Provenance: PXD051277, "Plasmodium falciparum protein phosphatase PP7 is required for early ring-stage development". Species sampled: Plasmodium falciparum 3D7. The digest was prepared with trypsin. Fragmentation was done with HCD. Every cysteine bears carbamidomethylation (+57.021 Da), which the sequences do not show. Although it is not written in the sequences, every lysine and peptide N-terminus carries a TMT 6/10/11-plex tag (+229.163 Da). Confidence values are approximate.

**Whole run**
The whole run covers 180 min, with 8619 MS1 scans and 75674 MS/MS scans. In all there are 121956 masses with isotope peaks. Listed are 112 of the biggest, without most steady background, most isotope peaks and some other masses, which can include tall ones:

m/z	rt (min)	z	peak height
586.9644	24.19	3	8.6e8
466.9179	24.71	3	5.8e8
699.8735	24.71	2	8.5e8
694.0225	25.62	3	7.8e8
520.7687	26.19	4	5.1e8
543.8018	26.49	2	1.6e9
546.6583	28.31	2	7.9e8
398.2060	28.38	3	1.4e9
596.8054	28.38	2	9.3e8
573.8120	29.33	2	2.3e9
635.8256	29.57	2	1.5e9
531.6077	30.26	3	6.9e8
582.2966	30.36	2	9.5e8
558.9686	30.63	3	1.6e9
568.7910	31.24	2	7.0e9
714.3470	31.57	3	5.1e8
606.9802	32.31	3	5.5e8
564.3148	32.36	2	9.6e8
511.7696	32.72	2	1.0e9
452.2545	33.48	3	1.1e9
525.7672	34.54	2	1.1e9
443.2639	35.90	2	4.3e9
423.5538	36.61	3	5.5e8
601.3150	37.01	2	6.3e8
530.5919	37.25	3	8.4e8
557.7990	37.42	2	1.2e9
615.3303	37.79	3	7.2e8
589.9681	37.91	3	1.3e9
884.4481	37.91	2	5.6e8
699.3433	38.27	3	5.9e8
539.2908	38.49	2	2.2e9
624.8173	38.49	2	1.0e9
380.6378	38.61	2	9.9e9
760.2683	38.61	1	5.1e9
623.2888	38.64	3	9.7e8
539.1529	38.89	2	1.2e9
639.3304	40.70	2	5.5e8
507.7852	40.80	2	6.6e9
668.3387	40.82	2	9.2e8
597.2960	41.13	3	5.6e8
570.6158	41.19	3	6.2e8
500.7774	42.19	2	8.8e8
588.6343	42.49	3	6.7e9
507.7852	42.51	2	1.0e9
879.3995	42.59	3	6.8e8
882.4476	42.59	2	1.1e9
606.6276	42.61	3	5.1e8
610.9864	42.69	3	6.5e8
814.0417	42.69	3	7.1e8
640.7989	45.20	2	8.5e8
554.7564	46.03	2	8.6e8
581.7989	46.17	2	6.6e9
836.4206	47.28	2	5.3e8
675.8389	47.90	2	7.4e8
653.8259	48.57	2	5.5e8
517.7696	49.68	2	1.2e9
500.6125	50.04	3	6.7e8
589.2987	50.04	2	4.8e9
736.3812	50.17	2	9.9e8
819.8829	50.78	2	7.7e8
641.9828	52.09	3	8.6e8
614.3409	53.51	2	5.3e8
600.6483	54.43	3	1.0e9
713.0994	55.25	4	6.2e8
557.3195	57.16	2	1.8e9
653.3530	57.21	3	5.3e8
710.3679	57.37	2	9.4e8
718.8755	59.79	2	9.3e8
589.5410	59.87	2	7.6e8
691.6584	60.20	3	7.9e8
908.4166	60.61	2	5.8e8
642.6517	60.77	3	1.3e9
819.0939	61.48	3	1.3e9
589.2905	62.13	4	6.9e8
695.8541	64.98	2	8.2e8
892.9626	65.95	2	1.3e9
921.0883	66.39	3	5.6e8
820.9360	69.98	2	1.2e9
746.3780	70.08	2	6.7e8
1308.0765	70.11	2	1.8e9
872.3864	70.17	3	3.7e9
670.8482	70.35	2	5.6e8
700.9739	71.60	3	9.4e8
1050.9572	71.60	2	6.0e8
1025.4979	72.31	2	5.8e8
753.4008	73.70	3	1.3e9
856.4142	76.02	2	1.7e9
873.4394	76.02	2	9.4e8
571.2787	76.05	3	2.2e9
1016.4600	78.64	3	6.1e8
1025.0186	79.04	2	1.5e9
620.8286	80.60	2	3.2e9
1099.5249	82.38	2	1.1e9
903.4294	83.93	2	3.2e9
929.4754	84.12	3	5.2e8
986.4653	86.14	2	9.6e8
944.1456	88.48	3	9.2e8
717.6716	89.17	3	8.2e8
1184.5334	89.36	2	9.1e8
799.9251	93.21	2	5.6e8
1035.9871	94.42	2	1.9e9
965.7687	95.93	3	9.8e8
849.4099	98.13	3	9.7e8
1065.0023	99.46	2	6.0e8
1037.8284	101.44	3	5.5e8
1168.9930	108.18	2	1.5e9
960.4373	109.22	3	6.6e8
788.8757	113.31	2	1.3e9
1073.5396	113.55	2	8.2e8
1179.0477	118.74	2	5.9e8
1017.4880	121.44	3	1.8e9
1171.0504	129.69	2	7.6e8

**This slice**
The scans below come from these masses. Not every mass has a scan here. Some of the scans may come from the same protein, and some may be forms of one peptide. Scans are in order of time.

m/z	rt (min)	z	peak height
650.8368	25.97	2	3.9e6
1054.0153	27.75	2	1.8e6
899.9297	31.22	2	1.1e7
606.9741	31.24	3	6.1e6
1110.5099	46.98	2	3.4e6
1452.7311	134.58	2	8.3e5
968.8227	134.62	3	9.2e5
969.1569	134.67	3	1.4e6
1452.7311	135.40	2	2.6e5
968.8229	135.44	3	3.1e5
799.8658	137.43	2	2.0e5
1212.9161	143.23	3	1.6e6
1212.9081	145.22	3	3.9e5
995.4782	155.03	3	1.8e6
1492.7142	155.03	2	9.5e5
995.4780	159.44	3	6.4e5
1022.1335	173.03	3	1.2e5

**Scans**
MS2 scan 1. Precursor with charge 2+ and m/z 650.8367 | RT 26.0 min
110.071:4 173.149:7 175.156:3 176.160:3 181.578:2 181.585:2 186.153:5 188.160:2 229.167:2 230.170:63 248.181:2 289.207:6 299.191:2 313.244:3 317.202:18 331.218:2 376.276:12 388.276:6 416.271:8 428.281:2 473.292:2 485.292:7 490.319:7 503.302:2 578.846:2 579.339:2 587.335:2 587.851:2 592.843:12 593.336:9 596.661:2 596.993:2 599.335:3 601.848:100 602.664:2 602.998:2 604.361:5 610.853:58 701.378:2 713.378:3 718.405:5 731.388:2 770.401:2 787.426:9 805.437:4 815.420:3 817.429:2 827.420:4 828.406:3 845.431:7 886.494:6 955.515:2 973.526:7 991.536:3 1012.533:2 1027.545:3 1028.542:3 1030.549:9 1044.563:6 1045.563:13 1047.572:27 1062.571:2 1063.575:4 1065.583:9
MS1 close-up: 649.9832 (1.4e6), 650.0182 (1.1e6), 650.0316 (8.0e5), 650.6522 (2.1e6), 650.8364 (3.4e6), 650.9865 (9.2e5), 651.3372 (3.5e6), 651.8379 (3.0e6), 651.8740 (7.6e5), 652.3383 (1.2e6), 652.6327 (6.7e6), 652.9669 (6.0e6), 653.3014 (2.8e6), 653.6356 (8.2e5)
Fragment matches: y_1 (376.276); y_2 (490.319); y_3 (604.361); y_4 (718.405); b_1 (317.202); b_2 (416.271); y_2-NH3 (473.292); y_3-NH3 (587.335); y_4-NH3 (701.378); y_5-H3PO4 (787.426); y_6-H3PO4 (886.494); b_3-H3PO4 (485.292); b_4-H3PO4 (599.335); b_5-H3PO4 (713.378); b_6-H3PO4 (827.420); a_1 (289.207); a_2 (388.276); parent-H3PO4++ (601.848); tag ion (230.170)
Leading candidate: SVS[+79.9663]NNNK (95%)

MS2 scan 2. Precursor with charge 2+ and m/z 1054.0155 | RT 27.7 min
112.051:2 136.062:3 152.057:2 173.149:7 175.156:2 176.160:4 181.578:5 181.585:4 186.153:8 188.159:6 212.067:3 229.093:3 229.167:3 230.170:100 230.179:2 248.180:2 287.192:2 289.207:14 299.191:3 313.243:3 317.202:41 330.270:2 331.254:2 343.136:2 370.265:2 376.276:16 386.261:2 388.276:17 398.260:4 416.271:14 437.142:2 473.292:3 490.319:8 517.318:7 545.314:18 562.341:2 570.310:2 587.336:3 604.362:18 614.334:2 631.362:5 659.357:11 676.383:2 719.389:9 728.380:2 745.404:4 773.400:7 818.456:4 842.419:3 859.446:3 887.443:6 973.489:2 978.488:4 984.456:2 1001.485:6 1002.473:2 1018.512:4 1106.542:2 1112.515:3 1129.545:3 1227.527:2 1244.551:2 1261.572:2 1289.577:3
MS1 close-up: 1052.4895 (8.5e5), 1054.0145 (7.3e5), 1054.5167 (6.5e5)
Fragment matches: y_1 (376.276); y_2 (490.319); y_3 (604.362); y_4 (719.389); y_5 (818.456); y_6 (978.488); y_7 (1106.542); b_1 (317.202); b_2 (416.271); b_3 (545.314); b_4 (659.357); b_5 (773.400); b_6 (887.443); b_7 (1001.485); b_8 (1129.545); b_9 (1289.577); y_2-NH3 (473.292); y_3-NH3 (587.336); b_2-H2O (398.260); b_7-NH3 (984.456); b_8-NH3 (1112.515); a_1 (289.207); a_2 (388.276); a_3 (517.318); a_4 (631.362); a_5 (745.404); a_6 (859.446); a_7 (973.489); a_9 (1261.572); int(NN) (229.093); int(NNN) (343.136); tag ion (230.170)
Leading candidate: SVENNNNQCVDNNK (99%)

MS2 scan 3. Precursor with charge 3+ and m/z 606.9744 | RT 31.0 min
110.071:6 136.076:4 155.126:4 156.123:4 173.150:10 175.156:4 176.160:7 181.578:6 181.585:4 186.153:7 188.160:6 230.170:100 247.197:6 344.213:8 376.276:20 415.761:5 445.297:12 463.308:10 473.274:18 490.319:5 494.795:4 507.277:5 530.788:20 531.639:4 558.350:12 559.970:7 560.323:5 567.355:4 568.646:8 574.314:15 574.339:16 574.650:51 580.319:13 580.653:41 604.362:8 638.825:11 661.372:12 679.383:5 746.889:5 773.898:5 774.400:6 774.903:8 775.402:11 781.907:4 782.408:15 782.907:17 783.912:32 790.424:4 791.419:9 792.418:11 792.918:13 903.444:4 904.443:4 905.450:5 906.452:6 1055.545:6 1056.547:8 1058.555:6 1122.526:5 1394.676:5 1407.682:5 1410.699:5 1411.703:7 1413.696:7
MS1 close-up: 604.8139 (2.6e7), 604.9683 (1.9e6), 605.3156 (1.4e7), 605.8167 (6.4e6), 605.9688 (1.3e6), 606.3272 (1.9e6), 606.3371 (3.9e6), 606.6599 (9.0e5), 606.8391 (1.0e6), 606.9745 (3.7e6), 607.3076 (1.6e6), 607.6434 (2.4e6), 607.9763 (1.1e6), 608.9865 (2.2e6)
Fragment matches: y_1 (376.276); b_1 (344.213); b_3++ (415.761); b_4++ (473.274); b_5++ (530.788); b_7++ (638.825); y_2-H3PO4 (445.297); y_3-H3PO4 (560.323); y_4-H3PO4 (661.372); parent-H3PO4+++ (574.314); tag ion (230.170)
Leading candidate: NKEDDTDS[+79.9663]K (70%); NKEDDT[+79.9663]DSK (25%)

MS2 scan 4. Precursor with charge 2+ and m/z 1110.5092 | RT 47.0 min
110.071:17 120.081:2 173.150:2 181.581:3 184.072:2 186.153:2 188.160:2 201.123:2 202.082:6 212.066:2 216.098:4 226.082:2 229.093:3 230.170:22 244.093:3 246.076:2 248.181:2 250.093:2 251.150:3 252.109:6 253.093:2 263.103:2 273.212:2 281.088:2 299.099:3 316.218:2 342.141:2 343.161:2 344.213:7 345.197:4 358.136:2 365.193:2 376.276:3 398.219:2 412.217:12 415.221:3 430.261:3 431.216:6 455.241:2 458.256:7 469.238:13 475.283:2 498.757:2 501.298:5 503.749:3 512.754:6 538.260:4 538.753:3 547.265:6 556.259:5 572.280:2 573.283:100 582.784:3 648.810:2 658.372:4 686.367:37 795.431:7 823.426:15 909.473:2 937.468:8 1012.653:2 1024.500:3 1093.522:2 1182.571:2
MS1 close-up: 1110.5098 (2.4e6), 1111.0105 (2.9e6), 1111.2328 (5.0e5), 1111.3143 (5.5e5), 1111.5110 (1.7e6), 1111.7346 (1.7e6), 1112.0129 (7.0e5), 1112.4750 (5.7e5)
Fragment matches: b_1 (344.213); b_2 (458.256); b_3 (573.283); b_4 (686.367); b_5 (823.426); b_6 (937.468); b_7 (1024.500); b_9 (1182.571); b_10++ (648.810); y_2-NH3 (263.103); b_3-NH3 (556.259); b_8-H2O (1093.522); b_9-H2O++ (582.784); a_1 (316.218); a_2 (430.261); a_4 (658.372); a_5 (795.431); a_6 (909.473); int(NS-H2O) (184.072); int(VT) (201.123); int(NS) (202.082); int(TN) (216.098); int(NE-H2O) (226.082); int(NN) (229.093); int(NE) (244.093); int(IH) (251.150); int(HN) (252.109); int(NDI) (343.161); int(NNE) (358.136); int(IHN) (365.193); imm. H (110.071); imm. F (120.081); tag ion (230.170)
Leading candidate: NNDIHNSSANSNNEVTNF (99%)

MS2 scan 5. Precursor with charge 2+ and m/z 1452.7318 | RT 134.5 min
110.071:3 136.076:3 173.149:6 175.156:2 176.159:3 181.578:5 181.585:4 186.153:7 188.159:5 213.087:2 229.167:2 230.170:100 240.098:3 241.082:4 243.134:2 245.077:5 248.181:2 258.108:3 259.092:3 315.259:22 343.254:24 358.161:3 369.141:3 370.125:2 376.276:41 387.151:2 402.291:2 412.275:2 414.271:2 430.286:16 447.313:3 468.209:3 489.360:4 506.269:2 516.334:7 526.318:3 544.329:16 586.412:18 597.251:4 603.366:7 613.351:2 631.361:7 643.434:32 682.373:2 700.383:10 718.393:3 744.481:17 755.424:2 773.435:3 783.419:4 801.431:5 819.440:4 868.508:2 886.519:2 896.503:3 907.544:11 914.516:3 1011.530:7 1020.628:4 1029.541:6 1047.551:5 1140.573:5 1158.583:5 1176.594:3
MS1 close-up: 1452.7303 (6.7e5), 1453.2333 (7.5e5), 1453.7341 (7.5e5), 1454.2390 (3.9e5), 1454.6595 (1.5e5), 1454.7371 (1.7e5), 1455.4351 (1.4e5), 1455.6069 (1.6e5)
Fragment matches: y_1 (376.276); y_2 (489.360); y_3 (586.412); y_4 (643.434); y_5 (744.481); y_6 (907.544); y_7 (1020.628); b_1 (343.254); b_2 (430.286); b_3 (544.329); b_4 (631.361); b_5 (718.393); b_2-H2O (412.275); b_3-H2O (526.318); b_4-H2O (613.351); b_5-H2O (700.383); b_6-H3PO4 (801.431); b_7-H3PO4 (914.516); b_8-H3PO4 (1029.541); b_9-H3PO4 (1158.583); a_1 (315.259); a_2 (402.291); a_3 (516.334); a_4 (603.366); int(EQ-H2O) (240.098); int(EE-H2O) (241.082); int(EI) (243.134); int(DE) (245.077); int(EQ) (258.108); int(EE) (259.092); int(IDE) (358.161); int(EEQ-H2O) (369.141); int(EEQ) (387.151); imm. Y (136.076); tag ion (230.170)
Leading candidate: ISNSST[+79.9663]IDEIEEEQLYTGPLK (85%); ISNSS[+79.9663]TIDEIEEEQLYTGPLK (10%)

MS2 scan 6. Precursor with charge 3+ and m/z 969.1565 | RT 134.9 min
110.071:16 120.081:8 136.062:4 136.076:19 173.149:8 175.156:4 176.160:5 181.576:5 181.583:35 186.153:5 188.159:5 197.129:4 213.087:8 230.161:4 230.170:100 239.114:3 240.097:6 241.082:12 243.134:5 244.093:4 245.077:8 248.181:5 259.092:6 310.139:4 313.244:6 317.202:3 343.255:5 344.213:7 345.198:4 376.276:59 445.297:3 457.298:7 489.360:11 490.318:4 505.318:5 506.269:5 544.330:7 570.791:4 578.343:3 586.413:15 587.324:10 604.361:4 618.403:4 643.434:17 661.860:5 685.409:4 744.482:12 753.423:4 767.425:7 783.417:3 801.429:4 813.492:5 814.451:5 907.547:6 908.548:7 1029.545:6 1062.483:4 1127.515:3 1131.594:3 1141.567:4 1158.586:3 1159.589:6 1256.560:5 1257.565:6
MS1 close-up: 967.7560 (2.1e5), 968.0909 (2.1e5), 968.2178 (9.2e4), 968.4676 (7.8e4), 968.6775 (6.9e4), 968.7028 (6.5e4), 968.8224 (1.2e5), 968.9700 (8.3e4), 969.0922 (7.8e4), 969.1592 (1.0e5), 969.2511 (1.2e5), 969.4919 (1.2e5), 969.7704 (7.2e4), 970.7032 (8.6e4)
Fragment matches: y_1 (376.276); y_2 (489.360); y_3 (586.413); y_4 (643.434); y_5 (744.482); y_6 (907.547); b_1 (343.255); b_3 (544.330); b_8 (1127.515); b_9 (1256.560); b_6-H3PO4 (801.429); b_8-H3PO4 (1029.545); b_9-H3PO4 (1158.586); imm. Y (136.076); tag ion (230.170); y_6 13C (908.548); b_9-H3PO4 13C (1159.589); b_9 13C (1257.565)
Leading candidate: ISNSS[+79.9663]TIDEIEEEQLYTGPLK via the M+1 peak (45%); ISNSST[+79.9663]IDEIEEEQLYTGPLK via the M+1 peak (25%); ISNS[+79.9663]STIDEIEEEQLYTGPLK via the M+1 peak (25%)

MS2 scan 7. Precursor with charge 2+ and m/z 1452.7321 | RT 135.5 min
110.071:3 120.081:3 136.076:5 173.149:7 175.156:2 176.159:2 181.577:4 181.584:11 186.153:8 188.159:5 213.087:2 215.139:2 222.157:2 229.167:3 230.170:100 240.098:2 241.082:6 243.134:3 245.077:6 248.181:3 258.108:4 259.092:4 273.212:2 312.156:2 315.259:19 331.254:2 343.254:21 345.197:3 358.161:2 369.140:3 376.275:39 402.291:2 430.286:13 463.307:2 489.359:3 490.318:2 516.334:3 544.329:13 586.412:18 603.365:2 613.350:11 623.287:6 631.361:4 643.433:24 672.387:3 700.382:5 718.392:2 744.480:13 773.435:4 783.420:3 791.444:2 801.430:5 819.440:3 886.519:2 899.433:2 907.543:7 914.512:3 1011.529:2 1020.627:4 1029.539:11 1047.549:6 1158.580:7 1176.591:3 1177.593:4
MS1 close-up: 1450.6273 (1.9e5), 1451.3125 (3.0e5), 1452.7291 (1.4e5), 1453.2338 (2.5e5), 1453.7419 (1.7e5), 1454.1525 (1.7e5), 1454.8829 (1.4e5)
Same precursor as scan 5. The peaks in common include scan 5's b_5, y_1, y_2, y_3, y_4, y_5, y_6 and y_7.
Fragment matches: y_1 (376.275); y_2 (489.359); y_3 (586.412); y_4 (643.433); y_5 (744.480); y_6 (907.543); y_7 (1020.627); b_1 (343.254); b_2 (430.286); b_3 (544.329); b_4 (631.361); b_5 (718.392); b_4-H2O (613.350); b_5-H2O (700.382); b_6-H3PO4 (801.430); b_7-H3PO4 (914.512); b_8-H3PO4 (1029.539); b_9-H3PO4 (1158.580); a_1 (315.259); a_2 (402.291); a_3 (516.334); a_4 (603.365); int(EI-CO) (215.139); int(EQ-H2O) (240.098); int(EE-H2O) (241.082); int(EI) (243.134); int(DE) (245.077); int(EQ) (258.108); int(EE) (259.092); int(IDE) (358.161); imm. Y (136.076); tag ion (230.170)
Leading candidate: ISNSST[+79.9663]IDEIEEEQLYTGPLK (85%); ISNSS[+79.9663]TIDEIEEEQLYTGPLK (10%)

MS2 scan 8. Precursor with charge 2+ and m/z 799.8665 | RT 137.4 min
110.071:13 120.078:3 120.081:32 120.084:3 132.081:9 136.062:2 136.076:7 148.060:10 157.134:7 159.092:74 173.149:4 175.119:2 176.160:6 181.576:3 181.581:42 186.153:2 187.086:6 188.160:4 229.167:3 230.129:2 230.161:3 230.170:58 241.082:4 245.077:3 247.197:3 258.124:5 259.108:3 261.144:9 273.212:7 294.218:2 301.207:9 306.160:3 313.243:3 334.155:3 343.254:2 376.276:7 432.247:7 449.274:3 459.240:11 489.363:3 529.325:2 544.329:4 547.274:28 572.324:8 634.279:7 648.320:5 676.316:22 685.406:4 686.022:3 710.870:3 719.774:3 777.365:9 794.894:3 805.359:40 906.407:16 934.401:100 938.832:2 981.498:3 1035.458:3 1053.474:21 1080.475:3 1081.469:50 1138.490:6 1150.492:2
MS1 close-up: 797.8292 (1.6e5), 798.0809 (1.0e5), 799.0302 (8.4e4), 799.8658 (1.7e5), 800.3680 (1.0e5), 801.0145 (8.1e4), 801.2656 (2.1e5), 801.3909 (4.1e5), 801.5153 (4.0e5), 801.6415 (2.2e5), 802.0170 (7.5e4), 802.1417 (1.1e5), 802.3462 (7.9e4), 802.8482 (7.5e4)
Fragment matches: y_1 (148.060); y_2 (261.144); b_1 (301.207); b_2 (432.247); b_3 (547.274); b_4 (676.316); b_5 (805.359); b_6 (934.401); b_7 (1081.469); a_1 (273.212); a_4 (648.320); a_5 (777.365); a_6 (906.407); a_7 (1053.474); int(WA-CO) (230.129); int(DE) (245.077); int(WA) (258.124); int(FW-CO) (306.160); int(FW) (334.155); imm. F (120.081); imm. W (159.092); tag ion (230.170)
Leading candidate: AMDEEEFWALE (99%)

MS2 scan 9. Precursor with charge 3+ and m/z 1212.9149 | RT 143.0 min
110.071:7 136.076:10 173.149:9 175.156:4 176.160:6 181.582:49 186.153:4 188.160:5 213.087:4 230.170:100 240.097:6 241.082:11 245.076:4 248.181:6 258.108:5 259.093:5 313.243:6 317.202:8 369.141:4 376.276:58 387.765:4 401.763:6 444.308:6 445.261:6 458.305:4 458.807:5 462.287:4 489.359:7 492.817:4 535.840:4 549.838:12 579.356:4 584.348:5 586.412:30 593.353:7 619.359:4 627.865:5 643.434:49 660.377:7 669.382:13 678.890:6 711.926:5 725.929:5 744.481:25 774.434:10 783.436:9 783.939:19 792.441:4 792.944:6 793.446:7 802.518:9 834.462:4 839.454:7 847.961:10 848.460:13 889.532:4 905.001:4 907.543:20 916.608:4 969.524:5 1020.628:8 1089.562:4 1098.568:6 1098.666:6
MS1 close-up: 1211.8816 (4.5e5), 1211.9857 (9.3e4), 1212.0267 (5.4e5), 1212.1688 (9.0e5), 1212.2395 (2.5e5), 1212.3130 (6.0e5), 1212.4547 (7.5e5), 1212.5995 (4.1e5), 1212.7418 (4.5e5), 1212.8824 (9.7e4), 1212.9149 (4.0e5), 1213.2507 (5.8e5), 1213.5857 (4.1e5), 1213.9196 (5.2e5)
Against scan 7, this peptide measures about 732.27 Da heavier. Shared peaks include that scan's y_1, y_2, y_3, y_4, y_5, y_6 and y_7.
Fragment matches: y_1 (376.276); y_2 (489.359); y_3 (586.412); y_4 (643.434); y_5 (744.481); y_6 (907.543); y_7 (1020.628); b_1 (317.202); b_2 (445.261); b_3 (802.518); b_3++ (401.763); b_4++ (458.305); y_6-H2O (889.532); b_5-H3PO4++ (492.817); b_6-H3PO4 (1098.666); b_6-H3PO4++ (549.838); b_7-H3PO4++ (593.353); imm. Y (136.076); tag ion (230.170)
Leading candidate: SQKIS[+79.9663]NSS[+79.9663]T[+79.9663]IDEIEEEQLYTGPLK (80%); SQKIS[+79.9663]NS[+79.9663]S[+79.9663]TIDEIEEEQLYTGPLK (10%); SQKIS[+79.9663]NS[+79.9663]ST[+79.9663]IDEIEEEQLYTGPLK (5%)

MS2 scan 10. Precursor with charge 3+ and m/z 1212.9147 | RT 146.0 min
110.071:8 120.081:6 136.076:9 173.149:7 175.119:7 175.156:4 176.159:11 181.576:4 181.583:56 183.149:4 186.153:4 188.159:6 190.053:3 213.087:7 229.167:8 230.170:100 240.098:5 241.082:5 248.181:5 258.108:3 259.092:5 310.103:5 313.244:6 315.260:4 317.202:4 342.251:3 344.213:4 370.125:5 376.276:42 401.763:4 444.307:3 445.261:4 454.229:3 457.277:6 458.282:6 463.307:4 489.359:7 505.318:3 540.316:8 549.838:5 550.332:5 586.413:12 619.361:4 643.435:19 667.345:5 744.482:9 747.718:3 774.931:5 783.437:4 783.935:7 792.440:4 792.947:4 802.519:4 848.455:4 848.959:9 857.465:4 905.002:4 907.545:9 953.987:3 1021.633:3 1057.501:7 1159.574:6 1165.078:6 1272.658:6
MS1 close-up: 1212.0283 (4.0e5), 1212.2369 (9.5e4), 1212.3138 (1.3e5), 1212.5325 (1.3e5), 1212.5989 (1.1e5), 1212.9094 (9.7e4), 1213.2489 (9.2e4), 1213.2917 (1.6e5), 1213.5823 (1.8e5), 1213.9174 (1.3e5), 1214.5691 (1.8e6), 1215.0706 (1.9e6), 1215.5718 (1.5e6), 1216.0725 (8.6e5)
Fragment matches: y_1 (376.276); y_2 (489.359); y_3 (586.413); y_4 (643.435); y_5 (744.482); y_6 (907.545); b_1 (317.202); b_2 (445.261); b_3 (802.519); b_3++ (401.763); b_6-H3PO4++ (549.838); imm. Y (136.076); tag ion (230.170)
Leading candidate: SQKIS[+79.9663]NS[+79.9663]S[+79.9663]TIDEIEEEQLYTGPLK (35%); SQKIS[+79.9663]NSS[+79.9663]T[+79.9663]IDEIEEEQLYTGPLK (25%); SQKIS[+79.9663]NS[+79.9663]ST[+79.9663]IDEIEEEQLYTGPLK (20%); other (20%)

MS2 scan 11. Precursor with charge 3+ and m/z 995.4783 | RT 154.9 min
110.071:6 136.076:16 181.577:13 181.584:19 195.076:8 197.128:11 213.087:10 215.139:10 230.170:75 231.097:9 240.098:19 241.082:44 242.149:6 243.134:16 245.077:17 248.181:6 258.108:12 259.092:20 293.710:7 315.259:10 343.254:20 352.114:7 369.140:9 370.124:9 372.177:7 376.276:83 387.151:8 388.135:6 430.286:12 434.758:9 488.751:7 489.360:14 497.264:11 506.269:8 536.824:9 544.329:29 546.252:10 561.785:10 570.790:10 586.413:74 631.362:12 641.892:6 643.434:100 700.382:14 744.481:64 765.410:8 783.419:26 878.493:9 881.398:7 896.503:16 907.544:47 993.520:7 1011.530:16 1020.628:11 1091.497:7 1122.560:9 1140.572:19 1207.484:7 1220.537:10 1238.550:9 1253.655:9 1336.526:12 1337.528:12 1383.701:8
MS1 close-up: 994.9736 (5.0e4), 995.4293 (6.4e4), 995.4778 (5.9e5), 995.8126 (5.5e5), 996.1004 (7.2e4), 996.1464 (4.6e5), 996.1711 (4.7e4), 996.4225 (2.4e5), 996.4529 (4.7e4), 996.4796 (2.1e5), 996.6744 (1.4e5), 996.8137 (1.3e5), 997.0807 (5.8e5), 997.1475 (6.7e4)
Compared with scan 7, this peptide measures about 79.96 Da heavier. Shared peaks include that scan's b_4, y_1, y_2, y_3, y_4, y_5, y_6 and y_7.
Fragment matches: y_1 (376.276); y_2 (489.360); y_3 (586.413); y_3++ (293.710); y_4 (643.434); y_5 (744.481); y_6 (907.544); y_7 (1020.628); b_1 (343.254); b_2 (430.286); b_3 (544.329); b_4 (631.362); b_8 (1207.484); b_9 (1336.526); b_5-H3PO4 (700.382); b_6-H3PO4 (881.398); b_9-H3PO4 (1238.550); a_1 (315.259); int(EI-CO) (215.139); int(EE-CO) (231.097); int(EQ-H2O) (240.098); int(EE-H2O) (241.082); int(QL) (242.149); int(EI) (243.134); int(DE) (245.077); int(EQ) (258.108); int(EE) (259.092); int(EEQ-H2O) (369.140); int(EEE-H2O) (370.124); int(EIE) (372.177); int(EEQ) (387.151); int(EEE) (388.135); imm. Y (136.076); tag ion (230.170); b_9 13C (1337.528)
Leading candidate: ISNSS[+79.9663]T[+79.9663]IDEIEEEQLYTGPLK (95%)

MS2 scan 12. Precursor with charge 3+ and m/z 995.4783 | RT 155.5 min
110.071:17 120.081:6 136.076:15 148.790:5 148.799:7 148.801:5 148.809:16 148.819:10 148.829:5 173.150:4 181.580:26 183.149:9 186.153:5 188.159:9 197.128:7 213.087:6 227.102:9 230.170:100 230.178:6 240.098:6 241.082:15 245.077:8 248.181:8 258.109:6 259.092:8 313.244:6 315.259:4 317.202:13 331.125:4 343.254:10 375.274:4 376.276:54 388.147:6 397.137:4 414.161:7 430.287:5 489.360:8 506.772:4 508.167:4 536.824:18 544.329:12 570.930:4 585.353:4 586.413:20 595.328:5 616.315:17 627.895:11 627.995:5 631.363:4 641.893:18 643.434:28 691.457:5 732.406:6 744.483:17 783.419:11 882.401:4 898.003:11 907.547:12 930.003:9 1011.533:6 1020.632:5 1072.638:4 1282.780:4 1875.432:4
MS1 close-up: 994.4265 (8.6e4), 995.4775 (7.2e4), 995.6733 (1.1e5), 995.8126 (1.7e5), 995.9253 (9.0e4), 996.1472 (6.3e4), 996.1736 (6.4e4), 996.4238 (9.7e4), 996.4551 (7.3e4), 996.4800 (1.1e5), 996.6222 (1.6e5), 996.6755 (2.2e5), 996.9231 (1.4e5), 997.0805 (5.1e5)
The same precursor as scan 11. The peaks in common include that scan's b_4, y_1, y_2, y_3, y_4, y_5, y_6 and y_7.
Fragment matches: y_1 (376.276); y_2 (489.360); y_3 (586.413); y_4 (643.434); y_5 (744.483); y_6 (907.547); y_7 (1020.632); b_1 (343.254); b_2 (430.287); b_3 (544.329); b_4 (631.363); a_1 (315.259); imm. Y (136.076); tag ion (230.170)
Leading candidate: ISNSS[+79.9663]T[+79.9663]IDEIEEEQLYTGPLK (85%); ISNS[+79.9663]S[+79.9663]TIDEIEEEQLYTGPLK (5%)

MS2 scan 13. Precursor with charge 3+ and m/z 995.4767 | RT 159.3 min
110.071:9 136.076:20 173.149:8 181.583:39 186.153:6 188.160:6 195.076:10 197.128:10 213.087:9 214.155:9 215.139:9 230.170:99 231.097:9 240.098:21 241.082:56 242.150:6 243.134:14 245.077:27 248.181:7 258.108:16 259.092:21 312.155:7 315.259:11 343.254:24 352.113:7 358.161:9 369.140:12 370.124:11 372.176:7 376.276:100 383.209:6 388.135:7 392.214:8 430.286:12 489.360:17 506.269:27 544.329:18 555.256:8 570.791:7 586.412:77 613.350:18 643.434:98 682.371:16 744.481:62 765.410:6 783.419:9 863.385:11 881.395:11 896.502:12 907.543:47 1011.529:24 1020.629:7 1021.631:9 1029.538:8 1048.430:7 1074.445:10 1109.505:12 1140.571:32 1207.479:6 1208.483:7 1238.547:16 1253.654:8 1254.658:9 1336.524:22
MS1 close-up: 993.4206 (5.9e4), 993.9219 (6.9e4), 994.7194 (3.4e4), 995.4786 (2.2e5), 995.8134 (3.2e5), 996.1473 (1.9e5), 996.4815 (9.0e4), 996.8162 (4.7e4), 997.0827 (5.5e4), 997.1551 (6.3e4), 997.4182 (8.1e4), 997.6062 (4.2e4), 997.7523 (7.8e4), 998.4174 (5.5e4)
The same precursor as scan 11, but 4 min later. A modification may sit on another residue here, which would move the fragments between the two sites. Recurring here: that scan's b_9, y_1, y_2, y_3, y_4, y_5, y_6 and y_7.
Fragment matches: y_1 (376.276); y_2 (489.360); y_3 (586.412); y_4 (643.434); y_5 (744.481); y_6 (907.543); y_7 (1020.629); b_1 (343.254); b_2 (430.286); b_3 (544.329); b_8 (1207.479); b_9 (1336.524); b_4-H3PO4 (613.350); b_6-H3PO4 (881.395); b_7-H2O (1074.445); b_8-H3PO4 (1109.505); b_9-H3PO4 (1238.547); a_1 (315.259); int(TI-H2O) (197.128); int(QL-CO) (214.155); int(TI) (215.139); int(EE-CO) (231.097); int(EQ-H2O) (240.098); int(EE-H2O) (241.082); int(QL) (242.150); int(EI) (243.134); int(DE) (245.077); int(EQ) (258.108); int(EE) (259.092); int(IDE) (358.161); int(EEE-H2O) (370.124); int(EIE) (372.176); int(EEE) (388.135); imm. Y (136.076); tag ion (230.170); b_8 13C (1208.483)
Leading candidate: ISNS[+79.9663]S[+79.9663]TIDEIEEEQLYTGPLK (75%); ISNS[+79.9663]ST[+79.9663]IDEIEEEQLYTGPLK (15%); ISNSS[+79.9663]T[+79.9663]IDEIEEEQLYTGPLK (10%)

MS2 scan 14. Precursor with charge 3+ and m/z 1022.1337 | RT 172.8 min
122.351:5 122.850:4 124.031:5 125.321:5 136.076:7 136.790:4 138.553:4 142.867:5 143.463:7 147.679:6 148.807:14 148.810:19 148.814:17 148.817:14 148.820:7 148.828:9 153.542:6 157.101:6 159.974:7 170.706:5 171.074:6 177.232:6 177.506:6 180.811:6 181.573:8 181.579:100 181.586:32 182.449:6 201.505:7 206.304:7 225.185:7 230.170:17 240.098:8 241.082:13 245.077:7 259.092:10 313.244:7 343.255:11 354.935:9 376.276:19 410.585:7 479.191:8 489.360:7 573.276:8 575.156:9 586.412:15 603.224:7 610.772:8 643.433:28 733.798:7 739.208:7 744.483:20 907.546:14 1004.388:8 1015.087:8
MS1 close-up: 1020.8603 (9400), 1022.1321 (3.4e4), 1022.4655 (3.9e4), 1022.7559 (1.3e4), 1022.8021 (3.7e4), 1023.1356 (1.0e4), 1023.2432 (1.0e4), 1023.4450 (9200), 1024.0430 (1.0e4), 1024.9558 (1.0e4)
Fragment matches: y_1 (376.276); y_2 (489.360); y_3 (586.412); y_4 (643.433); y_5 (744.483); y_6 (907.546); b_1 (343.255); imm. Y (136.076); tag ion (230.170)
Leading candidate: IS[+79.9663]NS[+79.9663]S[+79.9663]TIDEIEEEQLYTGPLK (25%); ISNS[+79.9663]S[+79.9663]T[+79.9663]IDEIEEEQLYTGPLK (20%); IS[+79.9663]NS[+79.9663]ST[+79.9663]IDEIEEEQLYTGPLK (15%); IS[+79.9663]NSS[+79.9663]T[+79.9663]IDEIEEEQLYTGPLK (15%); other (25%)

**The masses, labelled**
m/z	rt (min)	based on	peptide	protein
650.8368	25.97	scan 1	SVS[+79.9663]NNNK	Uncharacterized protein (Q8IKA3)
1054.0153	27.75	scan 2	SVENNNNQCVDNNK	Uncharacterized protein (Q8IKA3)
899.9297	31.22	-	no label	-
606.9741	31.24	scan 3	NKEDDTDS[+79.9663]K (site uncertain)	Uncharacterized protein (Q8IKA3)
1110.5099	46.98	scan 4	NNDIHNSSANSNNEVTNF	Merozoite TRAP-like protein (Q8IJB7)
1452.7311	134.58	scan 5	ISNSST[+79.9663]IDEIEEEQLYTGPLK (site uncertain)	DNA repair protein RAD51 homolog (Q8IIS8)
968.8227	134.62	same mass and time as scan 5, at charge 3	ISNSST[+79.9663]IDEIEEEQLYTGPLK (site uncertain)	DNA repair protein RAD51 homolog (Q8IIS8)
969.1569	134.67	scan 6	ISNSS[+79.9663]TIDEIEEEQLYTGPLK via the M+1 peak (site uncertain)	DNA repair protein RAD51 homolog (Q8IIS8)
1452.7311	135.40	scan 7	ISNSST[+79.9663]IDEIEEEQLYTGPLK (site uncertain)	DNA repair protein RAD51 homolog (Q8IIS8)
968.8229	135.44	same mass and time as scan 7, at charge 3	ISNSST[+79.9663]IDEIEEEQLYTGPLK (site uncertain)	DNA repair protein RAD51 homolog (Q8IIS8)
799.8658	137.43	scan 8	AMDEEEFWALE	Merozoite TRAP-like protein (Q8IJB7)
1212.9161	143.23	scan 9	SQKIS[+79.9663]NSS[+79.9663]T[+79.9663]IDEIEEEQLYTGPLK (site uncertain)	DNA repair protein RAD51 homolog (Q8IIS8)
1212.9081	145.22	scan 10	SQKIS[+79.9663]NS[+79.9663]S[+79.9663]TIDEIEEEQLYTGPLK (only a guess)	DNA repair protein RAD51 homolog (Q8IIS8), if the peptide is right
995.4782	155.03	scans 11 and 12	ISNSS[+79.9663]T[+79.9663]IDEIEEEQLYTGPLK	DNA repair protein RAD51 homolog (Q8IIS8)
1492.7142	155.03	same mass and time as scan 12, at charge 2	ISNSS[+79.9663]T[+79.9663]IDEIEEEQLYTGPLK (site uncertain)	DNA repair protein RAD51 homolog (Q8IIS8)
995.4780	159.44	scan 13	ISNS[+79.9663]S[+79.9663]TIDEIEEEQLYTGPLK (site uncertain)	DNA repair protein RAD51 homolog (Q8IIS8)
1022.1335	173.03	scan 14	IS[+79.9663]NS[+79.9663]S[+79.9663]TIDEIEEEQLYTGPLK (only a guess)	DNA repair protein RAD51 homolog (Q8IIS8), if the peptide is right

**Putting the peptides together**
- Scans 1, 2 and 3: 3 peptides of Uncharacterized protein (PF3D7_1473400, Q8IKA3). These scans cover residues 271-279, 460-466 and 507-520 of its 881 residues.
- Scans 4 and 8: 2 peptides of Merozoite TRAP-like protein (PF3D7_1028700, Q8IJB7). These scans cover residues 178-195 and 488-498 of its 498 residues.
- Scans 5, 6, 7, 9, 11, 12 and 13: 2 peptides of DNA repair protein RAD51 homolog (PF3D7_1107400, Q8IIS8). These scans cover residues 11-34 of its 350 residues. Scans 10 and 14 may belong here too.